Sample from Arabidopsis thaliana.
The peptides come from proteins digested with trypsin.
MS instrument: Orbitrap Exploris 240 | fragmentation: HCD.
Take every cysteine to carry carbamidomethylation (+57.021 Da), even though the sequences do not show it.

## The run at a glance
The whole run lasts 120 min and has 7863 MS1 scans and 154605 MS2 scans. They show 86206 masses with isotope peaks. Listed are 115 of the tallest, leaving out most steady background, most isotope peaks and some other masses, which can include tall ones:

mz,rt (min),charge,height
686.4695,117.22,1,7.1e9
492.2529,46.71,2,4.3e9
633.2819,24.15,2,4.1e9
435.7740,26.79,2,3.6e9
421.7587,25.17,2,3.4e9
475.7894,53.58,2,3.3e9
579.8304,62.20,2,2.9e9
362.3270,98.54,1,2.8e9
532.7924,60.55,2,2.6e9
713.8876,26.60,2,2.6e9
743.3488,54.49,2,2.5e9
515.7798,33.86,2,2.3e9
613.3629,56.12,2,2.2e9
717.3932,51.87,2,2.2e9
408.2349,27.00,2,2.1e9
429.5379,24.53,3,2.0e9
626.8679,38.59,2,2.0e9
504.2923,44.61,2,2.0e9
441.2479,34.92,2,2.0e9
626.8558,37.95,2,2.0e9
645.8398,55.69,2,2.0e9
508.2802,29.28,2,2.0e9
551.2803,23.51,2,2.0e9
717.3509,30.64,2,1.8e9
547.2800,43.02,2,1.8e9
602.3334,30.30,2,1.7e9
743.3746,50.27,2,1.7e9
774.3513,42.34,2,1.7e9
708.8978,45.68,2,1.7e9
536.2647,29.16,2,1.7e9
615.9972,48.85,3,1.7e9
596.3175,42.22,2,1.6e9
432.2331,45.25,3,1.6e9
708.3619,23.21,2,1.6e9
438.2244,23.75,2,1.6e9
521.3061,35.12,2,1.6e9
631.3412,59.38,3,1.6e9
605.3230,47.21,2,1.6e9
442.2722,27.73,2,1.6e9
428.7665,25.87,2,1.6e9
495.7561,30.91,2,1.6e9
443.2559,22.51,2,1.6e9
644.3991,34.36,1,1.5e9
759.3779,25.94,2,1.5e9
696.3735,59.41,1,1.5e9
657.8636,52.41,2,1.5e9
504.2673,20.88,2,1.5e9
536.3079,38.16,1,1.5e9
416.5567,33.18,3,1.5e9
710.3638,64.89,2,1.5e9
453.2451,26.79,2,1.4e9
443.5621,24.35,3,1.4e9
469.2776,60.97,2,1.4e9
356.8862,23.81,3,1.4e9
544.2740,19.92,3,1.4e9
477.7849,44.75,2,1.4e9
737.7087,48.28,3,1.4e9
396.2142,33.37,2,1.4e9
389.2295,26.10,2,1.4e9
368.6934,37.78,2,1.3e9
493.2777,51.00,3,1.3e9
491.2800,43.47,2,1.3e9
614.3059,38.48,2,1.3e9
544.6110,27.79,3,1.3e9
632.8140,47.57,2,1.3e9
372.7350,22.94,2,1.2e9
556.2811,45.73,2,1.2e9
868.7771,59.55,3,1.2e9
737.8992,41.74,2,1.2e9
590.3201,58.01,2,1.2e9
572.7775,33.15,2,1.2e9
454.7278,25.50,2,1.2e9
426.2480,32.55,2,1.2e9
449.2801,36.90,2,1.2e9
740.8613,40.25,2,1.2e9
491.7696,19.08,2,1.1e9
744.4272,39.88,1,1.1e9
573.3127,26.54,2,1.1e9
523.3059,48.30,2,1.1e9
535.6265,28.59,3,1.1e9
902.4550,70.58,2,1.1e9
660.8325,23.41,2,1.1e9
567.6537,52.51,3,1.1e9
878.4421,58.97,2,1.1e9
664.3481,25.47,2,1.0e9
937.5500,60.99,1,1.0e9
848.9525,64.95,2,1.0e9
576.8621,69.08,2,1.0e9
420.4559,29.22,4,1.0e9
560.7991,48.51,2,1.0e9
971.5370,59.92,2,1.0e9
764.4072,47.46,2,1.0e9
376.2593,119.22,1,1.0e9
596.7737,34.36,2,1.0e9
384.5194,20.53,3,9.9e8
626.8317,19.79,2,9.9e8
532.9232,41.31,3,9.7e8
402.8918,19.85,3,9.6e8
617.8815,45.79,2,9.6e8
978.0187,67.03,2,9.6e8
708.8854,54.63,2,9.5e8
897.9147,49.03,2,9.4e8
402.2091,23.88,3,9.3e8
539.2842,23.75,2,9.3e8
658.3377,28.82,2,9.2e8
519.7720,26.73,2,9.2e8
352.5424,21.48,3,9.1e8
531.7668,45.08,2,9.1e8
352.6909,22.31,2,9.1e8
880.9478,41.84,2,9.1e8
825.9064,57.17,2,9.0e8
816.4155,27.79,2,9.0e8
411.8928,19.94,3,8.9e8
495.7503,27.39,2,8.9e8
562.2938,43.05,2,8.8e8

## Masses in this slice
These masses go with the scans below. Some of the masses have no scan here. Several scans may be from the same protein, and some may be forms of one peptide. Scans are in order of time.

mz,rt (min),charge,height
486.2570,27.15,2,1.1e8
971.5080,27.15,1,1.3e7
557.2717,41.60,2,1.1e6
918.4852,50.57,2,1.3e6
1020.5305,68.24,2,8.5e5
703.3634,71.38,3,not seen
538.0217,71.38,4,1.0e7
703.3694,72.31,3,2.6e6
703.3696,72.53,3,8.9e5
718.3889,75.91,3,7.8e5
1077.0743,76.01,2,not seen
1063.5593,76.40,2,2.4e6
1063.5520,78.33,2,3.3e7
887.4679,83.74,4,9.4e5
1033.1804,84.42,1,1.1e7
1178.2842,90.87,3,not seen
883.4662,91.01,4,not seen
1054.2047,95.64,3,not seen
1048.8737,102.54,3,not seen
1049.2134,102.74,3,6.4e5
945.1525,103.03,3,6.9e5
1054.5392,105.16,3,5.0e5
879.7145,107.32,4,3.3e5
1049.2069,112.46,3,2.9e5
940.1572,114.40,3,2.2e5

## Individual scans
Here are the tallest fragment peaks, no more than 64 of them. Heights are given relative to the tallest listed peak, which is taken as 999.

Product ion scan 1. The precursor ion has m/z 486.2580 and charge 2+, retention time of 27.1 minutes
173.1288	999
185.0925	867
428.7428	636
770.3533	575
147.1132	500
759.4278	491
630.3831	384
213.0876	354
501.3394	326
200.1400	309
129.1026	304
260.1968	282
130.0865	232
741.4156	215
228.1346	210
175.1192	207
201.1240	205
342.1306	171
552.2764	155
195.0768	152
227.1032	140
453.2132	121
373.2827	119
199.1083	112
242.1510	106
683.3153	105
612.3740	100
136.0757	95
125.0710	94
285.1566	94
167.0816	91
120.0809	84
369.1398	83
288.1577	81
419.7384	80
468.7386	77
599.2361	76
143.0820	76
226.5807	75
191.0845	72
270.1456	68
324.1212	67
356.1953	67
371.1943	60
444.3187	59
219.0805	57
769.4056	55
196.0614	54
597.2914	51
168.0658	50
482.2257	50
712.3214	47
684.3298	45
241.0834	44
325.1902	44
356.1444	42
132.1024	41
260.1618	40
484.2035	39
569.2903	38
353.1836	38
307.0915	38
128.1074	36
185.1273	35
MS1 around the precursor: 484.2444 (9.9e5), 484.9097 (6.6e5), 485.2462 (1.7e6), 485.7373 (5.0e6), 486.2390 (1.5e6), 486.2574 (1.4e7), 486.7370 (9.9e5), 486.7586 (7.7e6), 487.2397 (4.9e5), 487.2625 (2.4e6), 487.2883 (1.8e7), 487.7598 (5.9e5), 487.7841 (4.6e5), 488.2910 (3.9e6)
Match: DPEQ[+0.9840]GALLK
Conf.: very strong
Protein: Chlorophyll a-b binding protein CP26, chloroplastic (LHCB5, Q9XF89)
Annotated peaks: 129.1026 y(1)-H2O, 130.0865 y(1)-NH3, 147.1132 y(1), 185.0925 a(2), 185.1273 internal-AL, 195.0768 b(2)-H2O, 199.1083 internal-PE-CO, 213.0876 b(2), 227.1032 internal-PE, 242.1510 internal-GAL, 260.1968 y(2), 324.1212 b(3)-H2O, 342.1306 b(3), 356.1444 internal-PEQ[+0.9840], 371.1943 internal-Q[+0.9840]GAL, 373.2827 y(3), 419.7384 y(8)-H2O^2, 428.7428 y(8)^2, 444.3187 y(4), 484.2035 internal-PEQ[+0.9840]GA, 501.3394 y(5), 597.2914 internal-PEQ[+0.9840]GAL, 599.2361 b(6), 630.3831 y(6), 712.3214 b(7), 741.4156 y(7)-H2O, 759.4278 y(7)

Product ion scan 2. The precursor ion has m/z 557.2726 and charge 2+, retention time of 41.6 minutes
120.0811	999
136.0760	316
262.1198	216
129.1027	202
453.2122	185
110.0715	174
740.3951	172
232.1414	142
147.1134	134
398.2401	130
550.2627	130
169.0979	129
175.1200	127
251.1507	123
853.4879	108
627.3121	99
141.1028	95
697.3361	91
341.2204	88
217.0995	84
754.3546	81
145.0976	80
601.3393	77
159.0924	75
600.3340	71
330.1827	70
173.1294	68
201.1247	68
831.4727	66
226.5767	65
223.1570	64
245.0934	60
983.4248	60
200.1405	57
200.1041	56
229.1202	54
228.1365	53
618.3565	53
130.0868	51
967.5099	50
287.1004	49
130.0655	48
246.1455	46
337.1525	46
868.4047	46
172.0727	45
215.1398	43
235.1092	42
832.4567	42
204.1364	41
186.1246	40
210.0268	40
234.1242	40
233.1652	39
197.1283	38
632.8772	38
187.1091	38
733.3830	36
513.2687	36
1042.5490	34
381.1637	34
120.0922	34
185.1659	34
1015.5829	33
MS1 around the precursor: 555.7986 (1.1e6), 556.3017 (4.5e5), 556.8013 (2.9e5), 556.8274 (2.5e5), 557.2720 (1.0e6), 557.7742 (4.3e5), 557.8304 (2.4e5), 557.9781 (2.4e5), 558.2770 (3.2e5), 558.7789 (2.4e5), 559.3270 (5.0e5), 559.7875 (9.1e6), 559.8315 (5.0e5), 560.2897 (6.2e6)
Match: HLSDPFGNNL
Conf.: very strong
Protein: Chlorophyll a-b binding protein CP26, chloroplastic (LHCB5, Q9XF89)
Annotated peaks: 110.0715 H immonium, 120.0811 F immonium, 223.1570 a(2), 228.1365 y(2)-H2O, 229.1202 y(2)-NH3, 246.1455 y(2), 251.1507 b(2), 453.2122 b(4), 550.2627 b(5), 697.3361 b(6), 754.3546 b(7), 868.4047 b(8)

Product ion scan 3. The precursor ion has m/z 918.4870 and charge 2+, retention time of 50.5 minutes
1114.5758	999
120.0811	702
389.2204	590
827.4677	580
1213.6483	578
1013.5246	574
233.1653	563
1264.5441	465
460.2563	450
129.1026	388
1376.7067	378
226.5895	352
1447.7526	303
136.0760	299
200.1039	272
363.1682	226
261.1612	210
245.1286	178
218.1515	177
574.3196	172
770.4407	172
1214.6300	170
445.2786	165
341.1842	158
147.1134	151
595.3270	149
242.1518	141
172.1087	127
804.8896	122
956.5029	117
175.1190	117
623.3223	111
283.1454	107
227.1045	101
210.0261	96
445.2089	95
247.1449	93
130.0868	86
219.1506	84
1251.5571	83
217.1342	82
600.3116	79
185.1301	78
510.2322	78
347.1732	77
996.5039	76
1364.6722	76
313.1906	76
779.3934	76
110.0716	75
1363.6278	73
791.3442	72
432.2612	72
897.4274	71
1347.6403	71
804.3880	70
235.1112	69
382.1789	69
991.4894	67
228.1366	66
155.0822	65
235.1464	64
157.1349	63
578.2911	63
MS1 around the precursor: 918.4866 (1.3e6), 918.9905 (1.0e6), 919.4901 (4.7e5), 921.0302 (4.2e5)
Match: FIQAYVTGEGPVENLAK
Conf.: very strong
Protein: Chlorophyll a-b binding protein CP26, chloroplastic (LHCB5, Q9XF89)
Annotated peaks: 120.0811 F immonium, 129.1026 y(1)-H2O, 130.0868 y(1)-NH3, 136.0760 Y immonium, 147.1134 y(1), 155.0822 internal-GP, 157.1349 internal-LA-CO, 172.1087 internal-QA-CO, 185.1301 internal-LA, 200.1039 internal-QA, 218.1515 y(2), 228.1366 internal-NL, 233.1653 a(2), 242.1518 internal-IQ, 261.1612 b(2), 313.1906 internal-IQA, 363.1682 internal-QAY, 389.2204 b(3), 432.2612 a(4), 445.2786 y(4), 460.2563 b(4), 574.3196 y(5), 595.3270 a(5), 623.3223 b(5), 770.4407 y(7), 779.3934 y(15)-H2O^2, 827.4677 y(8), 956.5029 y(9), 991.4894 b(9)-H2O, 996.5039 y(10)-NH3, 1013.5246 y(10), 1114.5758 y(11), 1213.6483 y(12), 1376.7067 y(13), 1447.7526 y(14)

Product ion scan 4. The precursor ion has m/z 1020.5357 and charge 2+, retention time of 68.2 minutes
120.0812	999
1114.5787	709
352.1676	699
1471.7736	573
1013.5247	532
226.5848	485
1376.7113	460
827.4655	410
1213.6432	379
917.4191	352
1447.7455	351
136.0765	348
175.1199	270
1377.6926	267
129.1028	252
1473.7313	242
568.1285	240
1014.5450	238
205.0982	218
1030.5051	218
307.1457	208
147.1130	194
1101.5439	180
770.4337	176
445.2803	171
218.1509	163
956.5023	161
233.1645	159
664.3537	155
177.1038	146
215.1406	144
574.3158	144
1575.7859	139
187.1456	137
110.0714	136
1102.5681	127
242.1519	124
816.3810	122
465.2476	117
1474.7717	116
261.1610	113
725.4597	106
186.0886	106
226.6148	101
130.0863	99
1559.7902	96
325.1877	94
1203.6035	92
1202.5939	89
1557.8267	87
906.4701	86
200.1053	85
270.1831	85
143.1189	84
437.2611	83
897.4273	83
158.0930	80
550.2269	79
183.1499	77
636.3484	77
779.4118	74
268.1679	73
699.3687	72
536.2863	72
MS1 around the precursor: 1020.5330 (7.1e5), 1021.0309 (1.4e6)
Against scan 3, the neutral mass is about 204.10 Da heavier. The peaks in common include scan 3's y(7), y(8), y(9), y(10), y(11), y(12), y(13) and y(14). Shifted by that mass: scan 3's b(2) to 465.2476 (b(4) here), b(4) to 664.3537 (b(6) here).
Match: GFFIQAYVTGEGPVENLAK
Conf.: very strong
Protein: Chlorophyll a-b binding protein CP26, chloroplastic (LHCB5, Q9XF89)
Annotated peaks: 120.0812 F immonium, 129.1028 y(1)-H2O, 130.0863 y(1)-NH3, 136.0765 Y immonium, 147.1130 y(1), 177.1038 a(2), 200.1053 internal-QA, 205.0982 b(2), 218.1509 y(2), 233.1645 internal-FI-CO, 242.1519 internal-IQ, 261.1610 internal-FI, 352.1676 b(3), 445.2803 y(4), 465.2476 b(4), 536.2863 internal-FFIQ, 574.3158 y(5), 636.3484 a(6), 664.3537 b(6), 770.4337 y(7), 779.4118 y(15)-H2O^2, 827.4655 y(8), 956.5023 y(9), 1013.5247 y(10), 1114.5787 y(11), 1213.6432 y(12), 1376.7113 y(13), 1447.7455 y(14), 1575.7859 y(15)

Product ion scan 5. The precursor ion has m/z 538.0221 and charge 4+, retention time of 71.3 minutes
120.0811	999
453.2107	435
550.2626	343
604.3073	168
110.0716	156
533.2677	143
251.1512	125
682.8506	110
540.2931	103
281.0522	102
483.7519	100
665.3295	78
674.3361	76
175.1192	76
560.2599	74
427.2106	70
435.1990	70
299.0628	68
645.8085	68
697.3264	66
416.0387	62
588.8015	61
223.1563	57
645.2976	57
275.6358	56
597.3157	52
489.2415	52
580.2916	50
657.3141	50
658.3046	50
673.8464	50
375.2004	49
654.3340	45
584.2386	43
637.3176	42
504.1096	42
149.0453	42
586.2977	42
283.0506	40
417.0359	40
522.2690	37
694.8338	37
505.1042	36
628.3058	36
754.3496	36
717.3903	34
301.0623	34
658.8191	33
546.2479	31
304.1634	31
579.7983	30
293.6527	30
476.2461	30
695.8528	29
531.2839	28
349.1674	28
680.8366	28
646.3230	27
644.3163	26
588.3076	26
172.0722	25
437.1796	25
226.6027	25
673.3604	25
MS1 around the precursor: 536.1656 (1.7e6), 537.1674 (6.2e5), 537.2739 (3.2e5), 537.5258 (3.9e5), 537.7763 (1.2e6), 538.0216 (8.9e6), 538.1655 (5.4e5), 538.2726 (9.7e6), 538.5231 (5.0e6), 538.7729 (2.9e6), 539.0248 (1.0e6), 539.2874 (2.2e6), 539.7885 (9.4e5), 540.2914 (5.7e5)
Match: not identified

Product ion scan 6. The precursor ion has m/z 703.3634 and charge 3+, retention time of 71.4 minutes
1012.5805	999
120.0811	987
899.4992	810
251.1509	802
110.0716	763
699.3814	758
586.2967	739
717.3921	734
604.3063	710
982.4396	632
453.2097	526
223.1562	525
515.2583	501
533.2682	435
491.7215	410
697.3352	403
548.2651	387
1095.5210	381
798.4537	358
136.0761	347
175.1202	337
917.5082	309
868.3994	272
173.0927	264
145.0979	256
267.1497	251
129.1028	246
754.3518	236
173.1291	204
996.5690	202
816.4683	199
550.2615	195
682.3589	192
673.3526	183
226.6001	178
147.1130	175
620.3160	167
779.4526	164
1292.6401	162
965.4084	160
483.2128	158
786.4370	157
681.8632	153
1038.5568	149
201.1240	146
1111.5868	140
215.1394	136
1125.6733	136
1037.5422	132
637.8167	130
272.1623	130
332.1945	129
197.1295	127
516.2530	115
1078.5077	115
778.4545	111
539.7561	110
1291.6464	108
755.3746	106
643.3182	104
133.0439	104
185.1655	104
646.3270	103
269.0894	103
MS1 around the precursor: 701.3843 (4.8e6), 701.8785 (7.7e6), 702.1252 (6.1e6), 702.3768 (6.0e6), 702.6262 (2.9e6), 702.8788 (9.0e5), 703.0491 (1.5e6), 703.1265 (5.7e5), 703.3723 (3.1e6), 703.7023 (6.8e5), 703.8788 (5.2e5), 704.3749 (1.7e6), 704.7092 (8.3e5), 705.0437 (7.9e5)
Match: no reliable match

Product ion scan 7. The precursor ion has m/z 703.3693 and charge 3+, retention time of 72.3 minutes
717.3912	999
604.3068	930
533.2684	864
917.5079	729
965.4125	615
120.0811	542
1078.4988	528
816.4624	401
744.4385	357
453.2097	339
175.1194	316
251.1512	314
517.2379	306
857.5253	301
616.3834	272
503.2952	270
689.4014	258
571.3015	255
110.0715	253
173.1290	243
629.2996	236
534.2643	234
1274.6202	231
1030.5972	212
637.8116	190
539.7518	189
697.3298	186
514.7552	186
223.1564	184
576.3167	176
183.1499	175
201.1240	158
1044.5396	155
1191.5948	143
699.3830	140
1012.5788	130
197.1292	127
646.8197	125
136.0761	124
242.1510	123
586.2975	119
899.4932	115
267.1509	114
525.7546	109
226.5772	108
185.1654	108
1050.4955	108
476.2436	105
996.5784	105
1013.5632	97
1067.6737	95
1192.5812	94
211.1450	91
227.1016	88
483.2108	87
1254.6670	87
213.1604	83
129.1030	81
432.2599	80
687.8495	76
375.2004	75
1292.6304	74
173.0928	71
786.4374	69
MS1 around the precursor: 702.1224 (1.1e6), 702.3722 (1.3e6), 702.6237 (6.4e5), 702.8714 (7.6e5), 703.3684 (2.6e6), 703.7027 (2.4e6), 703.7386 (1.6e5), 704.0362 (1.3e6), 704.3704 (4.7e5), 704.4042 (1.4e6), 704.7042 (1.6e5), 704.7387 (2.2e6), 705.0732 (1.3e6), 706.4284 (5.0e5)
Match: HLSDPFGNN[-17.0265]LLTVIAGTAER
Conf.: very weak
Other candidates: HLSDPFGN[-17.0265]NLLTVIAGTAER (very weak)
The peaks do not settle the modification site.
Protein: Chlorophyll a-b binding protein CP26, chloroplastic (LHCB5, Q9XF89), if the peptide is right
Annotated peaks, taking the likeliest candidate: 110.0715 H immonium, 120.0811 F immonium, 173.0928 internal-TA, 173.1290 internal-LS-CO, 175.1194 y(1), 185.1654 internal-VI-CO, 201.1240 internal-LS, 213.1604 internal-VI, 223.1564 a(2), 242.1510 internal-IAG, 251.1512 b(2), 375.2004 y(3), 453.2097 b(4), 476.2436 y(4), 483.2108 b(9)^2, 533.2684 y(5), 539.7518 b(10)^2, 586.2975 y(6)-H2O, 604.3068 y(6), 637.8116 b(12)-H2O^2, 646.8197 b(12)^2, 697.3298 b(6), 699.3830 y(7)-H2O, 717.3912 y(7), 816.4624 y(8), 899.4932 y(9)-H2O, 917.5079 y(9), 965.4125 b(9), 1012.5788 y(10)-H2O, 1013.5632 y(10)-NH3, 1030.5972 y(10), 1078.4988 b(10), 1191.5948 b(11), 1274.6202 b(12)-H2O, 1292.6304 b(12)

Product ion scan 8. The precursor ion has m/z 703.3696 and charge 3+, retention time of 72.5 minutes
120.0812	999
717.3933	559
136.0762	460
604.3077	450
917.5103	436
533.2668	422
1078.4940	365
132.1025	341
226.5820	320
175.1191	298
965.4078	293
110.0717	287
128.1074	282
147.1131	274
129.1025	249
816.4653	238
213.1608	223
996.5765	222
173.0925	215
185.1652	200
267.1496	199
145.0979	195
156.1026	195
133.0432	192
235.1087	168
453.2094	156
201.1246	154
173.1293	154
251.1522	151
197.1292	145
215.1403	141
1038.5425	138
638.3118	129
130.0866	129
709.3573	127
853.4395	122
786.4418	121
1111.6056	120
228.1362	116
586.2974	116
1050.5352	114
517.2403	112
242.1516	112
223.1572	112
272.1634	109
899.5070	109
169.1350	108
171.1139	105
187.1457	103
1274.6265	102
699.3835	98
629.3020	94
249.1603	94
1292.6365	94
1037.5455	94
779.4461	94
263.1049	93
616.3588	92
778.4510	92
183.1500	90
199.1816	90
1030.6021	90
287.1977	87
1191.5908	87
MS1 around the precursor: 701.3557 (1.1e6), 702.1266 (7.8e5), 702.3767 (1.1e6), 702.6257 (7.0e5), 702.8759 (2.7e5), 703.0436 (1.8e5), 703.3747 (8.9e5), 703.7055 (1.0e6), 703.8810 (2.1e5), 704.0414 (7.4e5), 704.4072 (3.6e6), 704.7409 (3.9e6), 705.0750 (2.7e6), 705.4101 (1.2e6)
Match: HLSDPFGN[-17.0265]NLLTVIAGTAER
Conf.: very weak
Other candidates: HLSDPFGNN[-17.0265]LLTVIAGTAER (very weak)
The peaks do not settle the modification site.
Protein: Chlorophyll a-b binding protein CP26, chloroplastic (LHCB5, Q9XF89), if the peptide is right
Annotated peaks, taking the likeliest candidate: 110.0717 H immonium, 120.0812 F immonium, 145.0979 internal-TA-CO, 173.0925 internal-TA, 173.1293 internal-LS-CO, 175.1191 y(1), 185.1652 internal-VI-CO, 187.1457 internal-LT-CO, 197.1292 internal-LT-H2O, 201.1246 internal-LS, 213.1608 internal-VI, 215.1403 internal-LT, 223.1572 a(2), 228.1362 internal-NL, 242.1516 internal-IAG, 251.1522 b(2), 453.2094 b(4), 533.2668 y(5), 586.2974 y(6)-H2O, 604.3077 y(6), 638.3118 b(12)-NH3^2, 699.3835 y(7)-H2O, 717.3933 y(7), 816.4653 y(8), 899.5070 y(9)-H2O, 917.5103 y(9), 965.4078 b(9), 1030.6021 y(10), 1078.4940 b(10), 1191.5908 b(11), 1274.6265 b(12)-H2O, 1292.6365 b(12)

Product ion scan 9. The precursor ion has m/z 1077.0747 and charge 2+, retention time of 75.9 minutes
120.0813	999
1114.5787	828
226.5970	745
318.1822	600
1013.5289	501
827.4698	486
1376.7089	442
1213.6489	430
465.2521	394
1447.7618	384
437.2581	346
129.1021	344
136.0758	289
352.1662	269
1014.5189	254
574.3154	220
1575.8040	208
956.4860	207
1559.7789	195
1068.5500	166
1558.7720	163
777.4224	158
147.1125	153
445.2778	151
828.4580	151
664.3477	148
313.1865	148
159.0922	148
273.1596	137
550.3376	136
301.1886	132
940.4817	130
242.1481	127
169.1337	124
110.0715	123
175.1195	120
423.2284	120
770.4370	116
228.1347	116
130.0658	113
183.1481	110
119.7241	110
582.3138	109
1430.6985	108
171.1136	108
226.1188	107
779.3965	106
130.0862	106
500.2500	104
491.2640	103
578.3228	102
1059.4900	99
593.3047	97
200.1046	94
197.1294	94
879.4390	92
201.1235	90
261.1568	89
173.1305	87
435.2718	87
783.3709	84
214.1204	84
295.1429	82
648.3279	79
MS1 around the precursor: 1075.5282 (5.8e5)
Compared with scan 4, the neutral mass is about 113.08 Da heavier. Recurring here: scan 4's y(8), y(9), y(10), y(11), y(12), y(13), y(14) and y(15). Moved by the same mass: scan 4's b(2) to 318.1822 (b(3) here), b(3) to 465.2521 (b(4) here), b(4) to 578.3228 (b(5) here), b(6) to 777.4224 (b(7) here).
Match: LGFFIQAYVTGEGPVENLAK
Conf.: very strong
Protein: Chlorophyll a-b binding protein CP26, chloroplastic (LHCB5, Q9XF89)
Annotated peaks: 120.0813 F immonium, 129.1021 y(1)-H2O, 130.0862 y(1)-NH3, 136.0758 Y immonium, 147.1125 y(1), 169.1337 internal-PV-CO, 171.1136 b(2), 197.1294 internal-PV, 200.1046 internal-QA, 201.1235 y(2)-NH3, 228.1347 internal-NL, 242.1481 internal-IQ, 295.1429 internal-FF, 313.1865 internal-IQA, 318.1822 b(3), 352.1662 internal-GFF, 437.2581 a(4), 445.2778 y(4), 465.2521 b(4), 550.3376 a(5), 574.3154 y(5), 578.3228 b(5), 770.4370 y(7), 777.4224 b(7), 779.3965 y(15)-H2O^2, 827.4698 y(8), 940.4817 b(8), 956.4860 y(9), 1013.5289 y(10), 1068.5500 precursor-NH3^2, 1114.5787 y(11), 1213.6489 y(12), 1376.7089 y(13), 1430.6985 y(14)-NH3, 1447.7618 y(14), 1558.7720 y(15)-NH3, 1559.7789 y(15)-NH3 isotope, 1575.8040 y(15)

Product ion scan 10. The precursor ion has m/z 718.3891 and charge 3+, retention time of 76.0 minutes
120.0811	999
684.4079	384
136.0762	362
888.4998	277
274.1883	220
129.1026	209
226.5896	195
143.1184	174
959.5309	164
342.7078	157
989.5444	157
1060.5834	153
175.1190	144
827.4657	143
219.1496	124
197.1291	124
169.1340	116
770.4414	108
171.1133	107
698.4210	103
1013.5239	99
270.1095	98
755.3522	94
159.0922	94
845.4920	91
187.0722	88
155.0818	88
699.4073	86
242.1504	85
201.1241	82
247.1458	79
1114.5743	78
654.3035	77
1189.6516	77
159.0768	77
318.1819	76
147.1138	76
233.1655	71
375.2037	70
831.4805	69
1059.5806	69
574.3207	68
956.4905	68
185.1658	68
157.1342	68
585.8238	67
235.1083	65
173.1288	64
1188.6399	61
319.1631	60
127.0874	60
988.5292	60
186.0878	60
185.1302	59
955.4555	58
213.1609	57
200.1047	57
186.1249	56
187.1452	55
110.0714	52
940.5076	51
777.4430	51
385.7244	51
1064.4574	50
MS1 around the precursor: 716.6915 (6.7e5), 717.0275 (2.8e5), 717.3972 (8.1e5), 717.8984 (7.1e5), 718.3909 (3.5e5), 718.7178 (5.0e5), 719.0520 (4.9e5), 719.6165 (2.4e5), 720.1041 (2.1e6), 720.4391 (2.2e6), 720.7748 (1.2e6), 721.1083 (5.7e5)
Same neutral mass as scan 9, in a different charge state and at about the same time. Shared peaks include that scan's b(2), b(3), y(1), y(5), y(7), y(8), y(10) and y(11).
Match: LGFFIQAYVTGEGPVENLAK
Conf.: very strong
Protein: Chlorophyll a-b binding protein CP26, chloroplastic (LHCB5, Q9XF89)
Annotated peaks: 120.0811 F immonium, 129.1026 y(1)-H2O, 136.0762 Y immonium, 143.1184 a(2), 147.1138 y(1), 171.1133 b(2), 201.1241 y(2)-NH3, 318.1819 b(3), 385.7244 y(7)^2, 574.3207 y(5), 770.4414 y(7), 827.4657 y(8), 1013.5239 y(10), 1114.5743 y(11)

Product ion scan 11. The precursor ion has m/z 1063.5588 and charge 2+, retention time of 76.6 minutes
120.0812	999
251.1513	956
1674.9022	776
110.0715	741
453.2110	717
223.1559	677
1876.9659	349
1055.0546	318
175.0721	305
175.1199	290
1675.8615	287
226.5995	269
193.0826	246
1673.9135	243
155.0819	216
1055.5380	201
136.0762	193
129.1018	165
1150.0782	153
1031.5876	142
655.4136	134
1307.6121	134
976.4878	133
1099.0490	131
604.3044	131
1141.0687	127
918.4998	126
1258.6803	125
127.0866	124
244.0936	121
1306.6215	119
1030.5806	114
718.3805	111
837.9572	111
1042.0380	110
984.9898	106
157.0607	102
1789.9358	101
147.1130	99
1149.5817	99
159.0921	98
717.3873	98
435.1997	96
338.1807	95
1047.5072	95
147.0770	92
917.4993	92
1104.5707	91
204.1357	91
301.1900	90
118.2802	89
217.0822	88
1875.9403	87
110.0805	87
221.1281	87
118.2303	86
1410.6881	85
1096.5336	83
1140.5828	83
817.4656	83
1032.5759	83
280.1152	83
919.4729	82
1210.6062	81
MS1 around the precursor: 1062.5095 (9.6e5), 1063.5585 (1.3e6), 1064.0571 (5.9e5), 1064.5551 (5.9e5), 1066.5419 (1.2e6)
Match: HLSDPFGNN[+0.9840]LLTVIAGTAER
Conf.: weak
Other candidates: HLSDPFGNNLLTVIAGTAER with an M+1 precursor (very weak)
Either deamidation, or the instrument picked a heavier isotope.
Protein: Chlorophyll a-b binding protein CP26, chloroplastic (LHCB5, Q9XF89), if the peptide is right
Annotated peaks, taking the likeliest candidate: 110.0715 H immonium, 120.0812 F immonium, 175.1199 y(1), 223.1559 a(2), 251.1513 b(2), 338.1807 b(3), 435.1997 b(4)-H2O, 453.2110 b(4), 604.3044 y(6), 717.3873 y(7), 917.4993 y(9), 976.4878 b(19)^2, 1030.5806 y(10), 1031.5876 y(10) isotope, 1055.0546 precursor-NH3^2, 1258.6803 y(12), 1673.9135 y(16), 1875.9403 y(18)

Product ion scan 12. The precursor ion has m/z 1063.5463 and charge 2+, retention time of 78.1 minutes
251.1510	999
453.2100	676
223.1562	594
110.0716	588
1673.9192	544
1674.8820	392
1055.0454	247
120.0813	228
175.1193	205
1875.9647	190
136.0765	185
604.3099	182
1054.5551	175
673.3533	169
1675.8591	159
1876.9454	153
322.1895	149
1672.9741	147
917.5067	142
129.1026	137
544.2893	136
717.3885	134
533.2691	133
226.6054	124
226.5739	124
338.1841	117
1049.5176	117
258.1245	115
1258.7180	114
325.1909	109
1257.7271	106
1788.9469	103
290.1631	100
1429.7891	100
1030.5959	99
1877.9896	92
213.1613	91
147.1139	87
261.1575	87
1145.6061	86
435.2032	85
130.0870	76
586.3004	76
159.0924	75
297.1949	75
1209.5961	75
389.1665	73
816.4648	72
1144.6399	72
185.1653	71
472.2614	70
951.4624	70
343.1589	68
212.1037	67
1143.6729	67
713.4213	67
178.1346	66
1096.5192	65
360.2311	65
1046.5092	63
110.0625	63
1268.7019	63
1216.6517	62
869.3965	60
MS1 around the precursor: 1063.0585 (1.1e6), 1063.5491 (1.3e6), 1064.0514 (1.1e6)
Compared with scan 2, this peptide measures about 1012.55 Da heavier. Shared peaks include scan 2's b(2) and b(4). Shifted by that mass: that scan's y(2) to 1258.7180 (y(12) here).
Match: HLSDPFGNN[+0.9840]LLTVIAGTAER
Conf.: weak
Other candidates: HLSDPFGN[+0.9840]NLLTVIAGTAER (weak)
The peaks do not settle the modification site.
Protein: Chlorophyll a-b binding protein CP26, chloroplastic (LHCB5, Q9XF89)
Annotated peaks, taking the likeliest candidate: 110.0716 H immonium, 120.0813 F immonium, 175.1193 y(1), 185.1653 internal-VI-CO, 213.1613 internal-VI, 223.1562 a(2), 251.1510 b(2), 338.1841 b(3), 435.2032 b(4)-H2O, 453.2100 b(4), 533.2691 y(5), 586.3004 y(6)-H2O, 604.3099 y(6), 717.3885 y(7), 816.4648 y(8), 917.5067 y(9), 1030.5959 y(10), 1054.5551 precursor-H2O^2, 1055.0454 precursor-NH3^2, 1096.5192 b(10), 1143.6729 y(11), 1209.5961 b(11), 1258.7180 y(12), 1429.7891 y(14), 1673.9192 y(16), 1788.9469 y(17), 1875.9647 y(18)

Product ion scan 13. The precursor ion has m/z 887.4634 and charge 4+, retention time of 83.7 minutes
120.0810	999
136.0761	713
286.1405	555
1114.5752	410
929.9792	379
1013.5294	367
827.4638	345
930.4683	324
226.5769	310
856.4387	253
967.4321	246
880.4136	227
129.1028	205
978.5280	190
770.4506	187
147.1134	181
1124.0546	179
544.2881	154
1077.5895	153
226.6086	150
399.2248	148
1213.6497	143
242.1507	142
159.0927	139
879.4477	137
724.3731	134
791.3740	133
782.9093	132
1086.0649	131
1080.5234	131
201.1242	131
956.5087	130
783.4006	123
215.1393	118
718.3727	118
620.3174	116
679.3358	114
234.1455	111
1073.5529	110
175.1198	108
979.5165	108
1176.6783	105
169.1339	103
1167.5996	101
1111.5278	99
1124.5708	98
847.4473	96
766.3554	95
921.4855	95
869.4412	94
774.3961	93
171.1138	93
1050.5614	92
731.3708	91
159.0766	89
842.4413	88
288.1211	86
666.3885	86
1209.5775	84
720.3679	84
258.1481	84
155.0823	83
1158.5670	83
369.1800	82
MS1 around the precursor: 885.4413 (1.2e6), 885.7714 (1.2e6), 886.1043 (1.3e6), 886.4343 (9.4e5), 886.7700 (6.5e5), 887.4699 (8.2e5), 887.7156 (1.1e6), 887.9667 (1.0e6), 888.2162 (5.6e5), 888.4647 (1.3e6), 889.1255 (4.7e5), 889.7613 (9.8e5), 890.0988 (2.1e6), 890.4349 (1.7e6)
Compared with scan 10, the neutral mass is about 1393.68 Da heavier. The peaks in common include scan 10's y(1), y(7), y(8), y(10) and y(11).
Match: EIKNGRLAM[+15.9949]FAM[+15.9949]LGFFIQAYVTGEGPVENLAK
Conf.: strong
Protein: Chlorophyll a-b binding protein CP26, chloroplastic (LHCB5, Q9XF89)
Annotated peaks: 120.0810 F immonium, 129.1028 y(1)-H2O, 136.0761 Y immonium, 147.1134 y(1), 155.0823 internal-GP, 159.0766 internal-TG, 171.1138 internal-LG, 201.1242 y(2)-NH3, 215.1393 a(2), 242.1507 internal-IQ, 258.1481 internal-VTG, 288.1211 internal-TGE, 620.3174 b(16)^3, 724.3731 y(14)^2, 770.4506 y(7), 774.3961 b(14)-NH3^2, 782.9093 b(14)^2, 827.4638 y(8), 856.4387 b(15)^2, 929.9792 b(16)^2, 956.5087 y(9), 1013.5294 y(10), 1050.5614 b(18)^2, 1086.0649 b(19)^2, 1114.5752 y(11), 1167.5996 b(20)^2, 1213.6497 y(12)

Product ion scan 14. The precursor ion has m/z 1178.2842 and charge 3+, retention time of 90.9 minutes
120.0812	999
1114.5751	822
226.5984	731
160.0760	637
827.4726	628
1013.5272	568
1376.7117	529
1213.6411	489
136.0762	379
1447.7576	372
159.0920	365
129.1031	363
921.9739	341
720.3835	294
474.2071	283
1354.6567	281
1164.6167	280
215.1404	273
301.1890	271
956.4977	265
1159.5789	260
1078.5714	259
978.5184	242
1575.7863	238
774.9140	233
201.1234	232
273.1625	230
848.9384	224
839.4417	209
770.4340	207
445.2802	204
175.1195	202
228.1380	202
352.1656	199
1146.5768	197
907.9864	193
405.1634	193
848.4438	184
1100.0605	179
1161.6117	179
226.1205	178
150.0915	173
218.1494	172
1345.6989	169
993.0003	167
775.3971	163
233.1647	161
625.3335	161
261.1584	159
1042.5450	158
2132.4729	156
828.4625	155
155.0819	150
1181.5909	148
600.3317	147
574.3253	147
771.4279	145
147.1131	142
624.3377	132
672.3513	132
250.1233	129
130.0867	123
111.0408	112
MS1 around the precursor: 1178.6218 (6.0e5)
Match: EIKNGRLAM[+15.9949]FAMLGFFIQAYVTGEGPVENLAK with an M+2 precursor
Conf.: strong
Other candidates: EIKNGRLAMFAM[+15.9949]LGFFIQAYVTGEGPVENLAK with an M+2 precursor (very weak)
The peaks do not settle the modification site.
Protein: Chlorophyll a-b binding protein CP26, chloroplastic (LHCB5, Q9XF89)
Annotated peaks, taking the likeliest candidate: 120.0812 F immonium, 129.1031 y(1)-H2O, 130.0867 y(1)-NH3, 136.0762 Y immonium, 147.1131 y(1), 155.0819 internal-GP, 201.1234 y(2)-NH3, 215.1404 a(2), 218.1494 y(2), 233.1647 internal-FI-CO, 261.1584 internal-FI, 352.1656 internal-GFF, 445.2802 y(4), 574.3253 y(5), 624.3377 b(11)^2, 770.4340 y(7), 774.9140 b(14)^2, 827.4726 y(8), 839.4417 b(15)-H2O^2, 848.4438 b(15)^2, 848.9384 b(15)^2 isotope, 921.9739 b(16)^2, 956.4977 y(9), 978.5184 b(17)^2, 1013.5272 y(10), 1042.5450 b(18)^2, 1114.5751 y(11), 1159.5789 b(20)^2, 1213.6411 y(12), 1376.7117 y(13), 1447.7576 y(14), 1575.7863 y(15)

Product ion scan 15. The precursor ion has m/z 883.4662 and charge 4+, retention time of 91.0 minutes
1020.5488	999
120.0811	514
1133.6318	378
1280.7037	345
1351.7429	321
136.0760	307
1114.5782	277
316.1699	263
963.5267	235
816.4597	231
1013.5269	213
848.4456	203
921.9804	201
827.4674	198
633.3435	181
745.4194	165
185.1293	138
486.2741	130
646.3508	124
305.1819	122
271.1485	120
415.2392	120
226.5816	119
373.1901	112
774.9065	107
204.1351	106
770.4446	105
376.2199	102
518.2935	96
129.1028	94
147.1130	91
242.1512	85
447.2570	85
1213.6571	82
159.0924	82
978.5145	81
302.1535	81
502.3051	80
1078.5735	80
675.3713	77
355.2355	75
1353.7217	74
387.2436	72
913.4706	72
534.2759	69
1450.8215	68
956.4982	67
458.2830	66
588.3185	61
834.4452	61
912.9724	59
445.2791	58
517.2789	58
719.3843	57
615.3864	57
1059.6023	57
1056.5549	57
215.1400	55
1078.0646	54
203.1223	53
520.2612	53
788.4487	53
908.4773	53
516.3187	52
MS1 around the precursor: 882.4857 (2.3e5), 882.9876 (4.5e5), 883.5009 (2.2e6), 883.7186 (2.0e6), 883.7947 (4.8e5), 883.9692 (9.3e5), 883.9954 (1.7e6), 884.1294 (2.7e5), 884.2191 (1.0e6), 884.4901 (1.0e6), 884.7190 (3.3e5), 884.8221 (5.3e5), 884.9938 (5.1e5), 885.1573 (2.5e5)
Match: EIKNGRLAMFAM[+15.9949]LGFFIQAYVTGEGPVENLAK
Conf.: weak
Other candidates: EIKNGRLAM[+15.9949]FAMLGFFIQAYVTGEGPVENLAK (weak)
The peaks do not settle the modification site.
Protein: Chlorophyll a-b binding protein CP26, chloroplastic (LHCB5, Q9XF89)
Annotated peaks, taking the likeliest candidate: 120.0811 F immonium, 129.1028 y(1)-H2O, 136.0760 Y immonium, 147.1130 y(1), 215.1400 a(2), 445.2791 y(4), 770.4446 y(7), 774.9065 b(14)^2, 827.4674 y(8), 848.4456 b(15)^2, 912.9724 b(16)-H2O^2, 913.4706 b(16)-NH3^2, 921.9804 b(16)^2, 956.4982 y(9), 978.5145 b(17)^2, 1013.5269 y(10), 1078.0646 b(19)^2, 1078.5735 b(19)^2 isotope, 1114.5782 y(11), 1213.6571 y(12)
Likely interfering peptide: LAMVAFLGFAVQAAATGK [z=2] - 185.1293 b(2), 204.1351 y(2), 305.1819 y(3), 316.1699 b(3), 376.2199 y(4), 415.2392 b(4), 447.2570 y(5), 486.2741 b(5), 518.2935 y(6), 633.3435 b(6), 646.3508 y(7), 745.4194 y(8), 816.4597 y(9), 963.5267 y(10), 1020.5488 y(11), 1133.6318 y(12), 1280.7037 y(13), 1351.7429 y(14)

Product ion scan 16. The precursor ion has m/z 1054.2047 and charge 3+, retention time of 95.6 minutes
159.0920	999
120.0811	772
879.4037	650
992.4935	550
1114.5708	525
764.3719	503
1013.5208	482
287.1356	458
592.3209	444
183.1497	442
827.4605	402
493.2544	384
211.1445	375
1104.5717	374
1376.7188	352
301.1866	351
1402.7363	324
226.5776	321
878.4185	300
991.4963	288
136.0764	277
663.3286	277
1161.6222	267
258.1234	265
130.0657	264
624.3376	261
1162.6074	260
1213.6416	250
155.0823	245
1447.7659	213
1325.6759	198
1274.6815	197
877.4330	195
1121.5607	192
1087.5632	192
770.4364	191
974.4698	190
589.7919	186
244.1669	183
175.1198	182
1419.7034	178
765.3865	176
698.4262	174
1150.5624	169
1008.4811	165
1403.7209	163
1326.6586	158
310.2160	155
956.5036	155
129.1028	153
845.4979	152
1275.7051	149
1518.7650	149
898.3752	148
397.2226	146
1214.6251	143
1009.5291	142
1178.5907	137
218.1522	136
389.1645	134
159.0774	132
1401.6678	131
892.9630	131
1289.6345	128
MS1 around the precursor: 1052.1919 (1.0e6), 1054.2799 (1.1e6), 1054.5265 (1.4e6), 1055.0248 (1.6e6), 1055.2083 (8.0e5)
Relative to scan 13, the neutral mass is about 386.23 Da lighter. Recurring here: that scan's y(7), y(8), y(9), y(10), y(11) and y(12). Moved by the same mass, divided by the ion's charge: scan 13's b(14)^2 to 589.7919 (b(11)^2 here), b(15)^2 to 663.3286 (b(12)^2 here), b(19)^2 to 892.9630 (b(16)^2 here), b(20)^2 to 974.4698 (b(17)^2 here).
Match: NGRLAM[+15.9949]FAMLGFFIQAYVTGEGPVENLAK
Conf.: strong
Protein: Chlorophyll a-b binding protein CP26, chloroplastic (LHCB5, Q9XF89)
Annotated peaks: 120.0811 F immonium, 129.1028 y(1)-H2O, 136.0764 Y immonium, 218.1522 y(2), 589.7919 b(11)^2, 624.3376 internal-PVENLA, 663.3286 b(12)^2, 770.4364 y(7), 827.4605 y(8), 877.4330 b(8), 892.9630 b(16)^2, 956.5036 y(9), 974.4698 b(17)^2, 1008.4811 b(9), 1013.5208 y(10), 1114.5708 y(11), 1121.5607 b(10), 1178.5907 b(11), 1213.6416 y(12), 1376.7188 y(13), 1447.7659 y(14)
Likely interfering peptide: FSNYEAWLSDPTHIGPSAQVVWPIVGQEILNGDVGGGFR [z=4] - 175.1198 y(1), 493.2544 y(5), 592.3209 y(6), 764.3719 y(8), 898.3752 b(7), 991.4963 y(10), 1104.5717 y(11)

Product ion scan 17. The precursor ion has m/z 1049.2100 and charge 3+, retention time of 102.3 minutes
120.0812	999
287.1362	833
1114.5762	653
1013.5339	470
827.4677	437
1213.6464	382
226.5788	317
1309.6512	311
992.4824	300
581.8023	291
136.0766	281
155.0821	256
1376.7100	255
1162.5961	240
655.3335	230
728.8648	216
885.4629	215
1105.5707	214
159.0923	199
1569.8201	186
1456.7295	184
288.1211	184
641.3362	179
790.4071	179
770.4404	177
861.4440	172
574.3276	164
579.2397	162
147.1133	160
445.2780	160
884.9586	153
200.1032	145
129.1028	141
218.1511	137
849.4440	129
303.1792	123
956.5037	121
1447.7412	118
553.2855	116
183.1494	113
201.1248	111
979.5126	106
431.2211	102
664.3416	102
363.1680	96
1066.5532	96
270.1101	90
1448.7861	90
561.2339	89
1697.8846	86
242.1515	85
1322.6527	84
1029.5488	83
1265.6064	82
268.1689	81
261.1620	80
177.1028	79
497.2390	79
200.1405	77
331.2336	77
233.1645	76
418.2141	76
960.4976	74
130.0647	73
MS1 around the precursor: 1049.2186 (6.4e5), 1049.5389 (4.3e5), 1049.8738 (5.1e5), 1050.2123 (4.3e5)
Match: NGRLAMFAMLGFFIQAYVTGEGPVENLAK with an M+1 precursor
Conf.: very strong
Protein: Chlorophyll a-b binding protein CP26, chloroplastic (LHCB5, Q9XF89)
Annotated peaks: 120.0812 F immonium, 129.1028 y(1)-H2O, 136.0766 Y immonium, 147.1133 y(1), 155.0821 internal-GP, 200.1032 internal-QA, 200.1405 y(2)-H2O, 201.1248 y(2)-NH3, 218.1511 y(2), 233.1645 internal-FI-CO, 242.1515 internal-IQ, 261.1620 internal-FI, 270.1101 internal-TGE-H2O, 288.1211 internal-TGE, 331.2336 y(3), 363.1680 internal-QAY, 431.2211 b(8)^2, 445.2780 y(4), 553.2855 b(10)^2, 574.3276 y(5), 581.8023 b(11)^2, 655.3335 b(12)^2, 728.8648 b(13)^2, 770.4404 y(7), 790.4071 b(7), 827.4677 y(8), 849.4440 b(15)^2, 861.4440 b(8), 884.9586 b(16)^2, 885.4629 b(16)^2 isotope, 956.5037 y(9), 992.4824 b(9), 1013.5339 y(10), 1066.5532 b(19)^2, 1105.5707 b(10), 1114.5762 y(11), 1162.5961 b(11), 1213.6464 y(12), 1309.6512 b(12), 1376.7100 y(13), 1447.7412 y(14), 1456.7295 b(13), 1569.8201 b(14), 1697.8846 b(15)

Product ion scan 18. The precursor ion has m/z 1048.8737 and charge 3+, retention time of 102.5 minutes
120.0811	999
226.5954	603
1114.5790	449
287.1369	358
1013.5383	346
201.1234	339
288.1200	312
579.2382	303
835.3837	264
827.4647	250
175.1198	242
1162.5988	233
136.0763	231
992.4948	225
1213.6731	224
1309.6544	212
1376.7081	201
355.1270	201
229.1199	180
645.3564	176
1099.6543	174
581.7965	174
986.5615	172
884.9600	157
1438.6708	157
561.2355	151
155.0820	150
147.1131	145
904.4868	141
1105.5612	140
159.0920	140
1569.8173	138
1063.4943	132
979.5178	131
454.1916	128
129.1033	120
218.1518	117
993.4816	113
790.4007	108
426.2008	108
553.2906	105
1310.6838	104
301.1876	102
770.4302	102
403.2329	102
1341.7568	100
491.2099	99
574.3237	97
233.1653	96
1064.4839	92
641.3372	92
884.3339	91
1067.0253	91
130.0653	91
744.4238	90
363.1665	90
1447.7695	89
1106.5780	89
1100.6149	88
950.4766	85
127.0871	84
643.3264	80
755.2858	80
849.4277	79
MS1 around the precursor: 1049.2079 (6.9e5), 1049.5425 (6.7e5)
Against scan 16, the neutral mass is about 15.99 Da lighter. The peaks in common include scan 16's y(2), y(7), y(8), y(10), y(11), y(13) and y(14). Moved by the same mass, divided by the ion's charge: scan 16's b(9) to 992.4948, b(10) to 1105.5612, b(11) to 1162.5988, b(11)^2 to 581.7965, b(16)^2 to 884.9600.
Match: NGRLAMFAMLGFFIQAYVTGEGPVENLAK
Conf.: very strong
Protein: Chlorophyll a-b binding protein CP26, chloroplastic (LHCB5, Q9XF89)
Annotated peaks: 120.0811 F immonium, 127.0871 internal-GP-CO, 129.1033 y(1)-H2O, 136.0763 Y immonium, 147.1131 y(1), 155.0820 internal-GP, 201.1234 y(2)-NH3, 218.1518 y(2), 229.1199 internal-VE, 288.1200 internal-TGE, 363.1665 internal-QAY, 553.2906 b(10)^2, 574.3237 y(5), 581.7965 b(11)^2, 643.3264 b(6), 770.4302 y(7), 790.4007 b(7), 827.4647 y(8), 849.4277 b(15)^2, 884.9600 b(16)^2, 992.4948 b(9), 1013.5383 y(10), 1105.5612 b(10), 1114.5790 y(11), 1162.5988 b(11), 1309.6544 b(12), 1376.7081 y(13), 1447.7695 y(14), 1569.8173 b(14)

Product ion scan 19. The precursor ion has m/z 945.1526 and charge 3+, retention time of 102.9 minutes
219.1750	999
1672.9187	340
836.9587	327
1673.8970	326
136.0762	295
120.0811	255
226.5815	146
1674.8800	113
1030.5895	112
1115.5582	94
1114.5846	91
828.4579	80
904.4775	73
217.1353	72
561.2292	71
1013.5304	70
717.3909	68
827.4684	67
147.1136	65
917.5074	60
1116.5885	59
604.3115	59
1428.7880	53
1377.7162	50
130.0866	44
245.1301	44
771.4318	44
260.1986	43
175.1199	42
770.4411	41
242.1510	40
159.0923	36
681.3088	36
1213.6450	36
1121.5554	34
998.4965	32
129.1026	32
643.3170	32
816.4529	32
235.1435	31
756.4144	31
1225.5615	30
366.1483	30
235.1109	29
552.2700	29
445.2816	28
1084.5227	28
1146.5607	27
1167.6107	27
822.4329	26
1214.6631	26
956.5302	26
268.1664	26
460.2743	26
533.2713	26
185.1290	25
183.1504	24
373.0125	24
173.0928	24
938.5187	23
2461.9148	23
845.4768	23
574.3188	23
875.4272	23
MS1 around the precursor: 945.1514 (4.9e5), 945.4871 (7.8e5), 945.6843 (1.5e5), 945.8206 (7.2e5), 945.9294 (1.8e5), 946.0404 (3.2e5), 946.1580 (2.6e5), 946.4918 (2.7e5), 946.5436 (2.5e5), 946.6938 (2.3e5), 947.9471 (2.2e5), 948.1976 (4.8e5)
Match: LAMFAM[+15.9949]LGFFIQAYVTGEGPVENLAK
Conf.: weak
Other candidates: LAM[+15.9949]FAMLGFFIQAYVTGEGPVENLAK (weak)
The peaks do not settle the modification site.
Protein: Chlorophyll a-b binding protein CP26, chloroplastic (LHCB5, Q9XF89)
Annotated peaks, taking the likeliest candidate: 120.0811 F immonium, 129.1026 y(1)-H2O, 130.0866 y(1)-NH3, 136.0762 Y immonium, 147.1136 y(1), 185.1290 b(2), 366.1483 internal-FAM[+15.9949], 445.2816 y(4), 574.3188 y(5), 681.3088 b(6), 770.4411 y(7), 827.4684 y(8), 998.4965 b(9), 1013.5304 y(10), 1114.5846 y(11), 1213.6450 y(12)

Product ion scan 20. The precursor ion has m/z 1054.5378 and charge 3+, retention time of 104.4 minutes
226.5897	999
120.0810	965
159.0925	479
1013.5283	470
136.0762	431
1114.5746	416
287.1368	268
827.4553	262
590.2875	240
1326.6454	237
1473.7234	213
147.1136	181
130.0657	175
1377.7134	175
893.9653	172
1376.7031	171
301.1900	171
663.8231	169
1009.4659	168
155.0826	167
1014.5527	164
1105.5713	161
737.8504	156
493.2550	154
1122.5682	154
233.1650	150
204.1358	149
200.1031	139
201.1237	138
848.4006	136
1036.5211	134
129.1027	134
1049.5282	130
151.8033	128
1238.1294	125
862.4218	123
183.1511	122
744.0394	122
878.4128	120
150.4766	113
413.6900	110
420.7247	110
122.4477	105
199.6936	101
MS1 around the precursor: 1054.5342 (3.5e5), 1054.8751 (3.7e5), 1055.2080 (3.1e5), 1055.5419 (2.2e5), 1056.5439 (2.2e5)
Against scan 16, this peptide measures about 1.00 Da heavier. The peaks in common include that scan's y(8), y(10), y(11) and y(13). Shifted by that mass, divided by the ion's charge: scan 16's b(9) to 1009.4659, b(11)^2 to 590.2875, b(12)^2 to 663.8231.
Match: N[+0.9840]GRLAMFAM[+15.9949]LGFFIQAYVTGEGPVENLAK
Conf.: weak
Other candidates: N[+0.9840]GRLAM[+15.9949]FAMLGFFIQAYVTGEGPVENLAK (very weak)
The peaks do not settle the modification site.
Protein: Chlorophyll a-b binding protein CP26, chloroplastic (LHCB5, Q9XF89)
Annotated peaks, taking the likeliest candidate: 120.0810 F immonium, 129.1027 y(1)-H2O, 136.0762 Y immonium, 147.1136 y(1), 155.0826 internal-GP, 200.1031 internal-QA, 201.1237 y(2)-NH3, 590.2875 b(11)^2, 663.8231 b(12)^2, 827.4553 y(8), 862.4218 b(8), 1009.4659 b(9), 1013.5283 y(10), 1114.5746 y(11), 1326.6454 b(12), 1376.7031 y(13), 1377.7134 y(13) isotope, 1473.7234 b(13)

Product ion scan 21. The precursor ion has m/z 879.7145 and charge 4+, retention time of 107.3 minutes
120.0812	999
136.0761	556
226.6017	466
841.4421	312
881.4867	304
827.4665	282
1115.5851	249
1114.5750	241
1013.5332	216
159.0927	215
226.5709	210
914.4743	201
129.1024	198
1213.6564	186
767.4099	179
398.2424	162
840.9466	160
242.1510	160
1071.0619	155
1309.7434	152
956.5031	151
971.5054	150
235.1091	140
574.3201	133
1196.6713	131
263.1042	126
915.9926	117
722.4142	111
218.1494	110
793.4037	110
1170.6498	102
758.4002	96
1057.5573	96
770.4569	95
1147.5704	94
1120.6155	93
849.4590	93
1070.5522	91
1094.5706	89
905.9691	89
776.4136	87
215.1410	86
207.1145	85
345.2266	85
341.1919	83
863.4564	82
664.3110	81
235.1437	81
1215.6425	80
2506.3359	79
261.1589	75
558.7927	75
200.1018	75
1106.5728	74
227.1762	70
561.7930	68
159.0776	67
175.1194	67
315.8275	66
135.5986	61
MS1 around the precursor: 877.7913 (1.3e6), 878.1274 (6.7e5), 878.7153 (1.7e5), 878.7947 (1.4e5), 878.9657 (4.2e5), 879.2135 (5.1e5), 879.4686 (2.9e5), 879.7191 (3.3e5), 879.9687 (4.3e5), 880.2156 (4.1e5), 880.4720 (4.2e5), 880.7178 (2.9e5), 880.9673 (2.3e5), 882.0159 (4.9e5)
Relative to scan 13, the neutral mass is about 31.00 Da lighter. The peaks in common include that scan's y(7), y(8), y(9), y(10), y(11) and y(12). Moved by the same mass, divided by the ion's charge: scan 13's b(14)^2 to 767.4099, b(15)^2 to 840.9466, b(16)^2 to 914.4743, b(19)^2 to 1070.5522.
Match: EIKN[+0.9840]GRLAMFAMLGFFIQAYVTGEGPVENLAK
Conf.: moderate
Protein: Chlorophyll a-b binding protein CP26, chloroplastic (LHCB5, Q9XF89), if the peptide is right
Annotated peaks: 120.0812 F immonium, 129.1024 y(1)-H2O, 136.0761 Y immonium, 159.0776 internal-TG, 207.1145 internal-AY-CO, 215.1410 a(2), 218.1494 y(2), 235.1091 internal-AY, 242.1510 internal-IQ, 261.1589 internal-FI, 341.1919 b(6)-H2O^2, 574.3201 y(5), 758.4002 b(14)-H2O^2, 767.4099 b(14)^2, 770.4569 y(7), 827.4665 y(8), 840.9466 b(15)^2, 841.4421 b(15)^2 isotope, 905.9691 b(16)-NH3^2, 914.4743 b(16)^2, 956.5031 y(9), 1013.5332 y(10), 1070.5522 b(19)^2, 1071.0619 b(19)^2 isotope, 1114.5750 y(11), 1115.5851 y(11) isotope, 1213.6564 y(12), 1215.6425 b(11)-NH3

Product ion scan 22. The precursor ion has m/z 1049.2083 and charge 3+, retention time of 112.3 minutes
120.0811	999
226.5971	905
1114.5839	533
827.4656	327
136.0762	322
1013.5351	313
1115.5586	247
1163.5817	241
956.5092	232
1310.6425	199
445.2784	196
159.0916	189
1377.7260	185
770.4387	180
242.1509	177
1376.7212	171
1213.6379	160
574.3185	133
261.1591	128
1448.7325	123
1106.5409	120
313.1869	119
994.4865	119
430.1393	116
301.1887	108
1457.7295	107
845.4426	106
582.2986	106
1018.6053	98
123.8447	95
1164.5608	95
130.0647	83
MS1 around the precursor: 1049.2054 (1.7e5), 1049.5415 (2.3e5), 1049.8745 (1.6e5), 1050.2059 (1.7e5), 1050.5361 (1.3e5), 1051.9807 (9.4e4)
Against scan 18, this peptide measures about 1.00 Da heavier. Shared peaks include scan 18's y(5), y(7), y(8), y(10), y(11) and y(13). Shifted by that mass, divided by the ion's charge: scan 18's b(10) to 1106.5409, b(11) to 1163.5817, b(11)^2 to 582.2986, b(12) to 1310.6425.
Match: N[+0.9840]GRLAMFAMLGFFIQAYVTGEGPVENLAK
Conf.: moderate
Protein: Chlorophyll a-b binding protein CP26, chloroplastic (LHCB5, Q9XF89), if the peptide is right
Annotated peaks: 120.0811 F immonium, 136.0762 Y immonium, 242.1509 internal-IQ, 261.1591 internal-FI, 313.1869 internal-IQA, 445.2784 y(4), 574.3185 y(5), 582.2986 b(11)^2, 770.4387 y(7), 827.4656 y(8), 956.5092 y(9), 1013.5351 y(10), 1106.5409 b(10), 1114.5839 y(11), 1163.5817 b(11), 1213.6379 y(12), 1310.6425 b(12), 1376.7212 y(13), 1377.7260 y(13) isotope, 1457.7295 b(13)

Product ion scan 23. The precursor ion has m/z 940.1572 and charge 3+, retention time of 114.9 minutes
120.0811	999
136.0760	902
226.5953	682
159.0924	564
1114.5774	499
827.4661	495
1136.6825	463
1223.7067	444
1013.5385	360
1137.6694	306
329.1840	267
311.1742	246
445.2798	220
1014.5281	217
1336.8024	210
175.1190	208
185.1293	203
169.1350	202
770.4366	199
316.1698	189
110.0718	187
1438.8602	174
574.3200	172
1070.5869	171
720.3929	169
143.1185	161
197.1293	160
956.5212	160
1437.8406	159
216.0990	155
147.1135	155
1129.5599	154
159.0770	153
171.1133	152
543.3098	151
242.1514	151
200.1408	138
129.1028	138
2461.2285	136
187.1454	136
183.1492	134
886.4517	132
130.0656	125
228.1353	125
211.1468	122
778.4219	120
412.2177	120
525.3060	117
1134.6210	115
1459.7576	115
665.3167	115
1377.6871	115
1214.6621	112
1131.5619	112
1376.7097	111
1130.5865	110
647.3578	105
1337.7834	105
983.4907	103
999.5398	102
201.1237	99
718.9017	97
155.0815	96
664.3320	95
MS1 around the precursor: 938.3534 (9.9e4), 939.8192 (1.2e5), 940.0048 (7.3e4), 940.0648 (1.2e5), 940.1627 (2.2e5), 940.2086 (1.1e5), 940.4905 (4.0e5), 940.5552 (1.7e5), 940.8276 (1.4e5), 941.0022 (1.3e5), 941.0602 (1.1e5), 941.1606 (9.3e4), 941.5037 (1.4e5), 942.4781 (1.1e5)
Match: LAMFAMLGFFIQAYVTGEGPVENLAK with an M+1 precursor
Conf.: very strong
Protein: Chlorophyll a-b binding protein CP26, chloroplastic (LHCB5, Q9XF89)
Annotated peaks: 120.0811 F immonium, 129.1028 y(1)-H2O, 136.0760 Y immonium, 147.1135 y(1), 185.1293 b(2), 200.1408 y(2)-H2O, 201.1237 y(2)-NH3, 316.1698 b(3), 445.2798 y(4), 574.3200 y(5), 665.3167 b(6), 770.4366 y(7), 827.4661 y(8), 1013.5385 y(10), 1114.5774 y(11), 1129.5599 b(10), 1376.7097 y(13)

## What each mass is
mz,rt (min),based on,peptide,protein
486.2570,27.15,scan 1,DPEQ[+0.9840]GALLK,LHCB5
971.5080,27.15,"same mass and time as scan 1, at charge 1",DPEQ[+0.9840]GALLK,LHCB5
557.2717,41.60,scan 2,HLSDPFGNNL,LHCB5
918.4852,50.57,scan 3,FIQAYVTGEGPVENLAK,LHCB5
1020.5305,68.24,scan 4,GFFIQAYVTGEGPVENLAK,LHCB5
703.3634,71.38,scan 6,unknown,-
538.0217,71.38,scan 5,unknown,-
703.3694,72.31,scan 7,HLSDPFGNN[-17.0265]LLTVIAGTAER (only a guess),"LHCB5, if the peptide is right"
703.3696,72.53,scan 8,HLSDPFGN[-17.0265]NLLTVIAGTAER (only a guess),"LHCB5, if the peptide is right"
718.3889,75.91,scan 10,LGFFIQAYVTGEGPVENLAK,LHCB5
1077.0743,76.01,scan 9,LGFFIQAYVTGEGPVENLAK,LHCB5
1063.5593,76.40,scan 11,HLSDPFGNN[+0.9840]LLTVIAGTAER (uncertain),"LHCB5, if the peptide is right"
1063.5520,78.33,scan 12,HLSDPFGNN[+0.9840]LLTVIAGTAER (site uncertain),LHCB5
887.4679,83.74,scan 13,EIKNGRLAM[+15.9949]FAM[+15.9949]LGFFIQAYVTGEGPVENLAK,LHCB5
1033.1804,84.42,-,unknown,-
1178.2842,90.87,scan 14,EIKNGRLAM[+15.9949]FAMLGFFIQAYVTGEGPVENLAK with an M+2 precursor (site uncertain),LHCB5
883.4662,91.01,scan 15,EIKNGRLAMFAM[+15.9949]LGFFIQAYVTGEGPVENLAK (site uncertain),LHCB5
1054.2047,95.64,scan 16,NGRLAM[+15.9949]FAMLGFFIQAYVTGEGPVENLAK,LHCB5
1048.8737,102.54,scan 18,NGRLAMFAMLGFFIQAYVTGEGPVENLAK,LHCB5
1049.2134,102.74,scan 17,NGRLAMFAMLGFFIQAYVTGEGPVENLAK with an M+1 precursor,LHCB5
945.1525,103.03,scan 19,LAMFAM[+15.9949]LGFFIQAYVTGEGPVENLAK (site uncertain),LHCB5
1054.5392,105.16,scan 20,N[+0.9840]GRLAMFAM[+15.9949]LGFFIQAYVTGEGPVENLAK (site uncertain),LHCB5
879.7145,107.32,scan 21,EIKN[+0.9840]GRLAMFAMLGFFIQAYVTGEGPVENLAK (uncertain),"LHCB5, if the peptide is right"
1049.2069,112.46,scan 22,N[+0.9840]GRLAMFAMLGFFIQAYVTGEGPVENLAK (uncertain),"LHCB5, if the peptide is right"
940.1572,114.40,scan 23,LAMFAMLGFFIQAYVTGEGPVENLAK with an M+1 precursor,LHCB5

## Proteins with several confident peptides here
- Scans 1, 2, 3, 4, 9, 10, 12, 13, 14, 15, 16, 17, 18, 19, 20 and 23: 9 peptides of Chlorophyll a-b binding protein CP26, chloroplastic (LHCB5, Q9XF89). These scans cover residues 214-222 and 225-276 of its 280 residues. Scans 7, 8, 11, 21 and 22 may belong here too.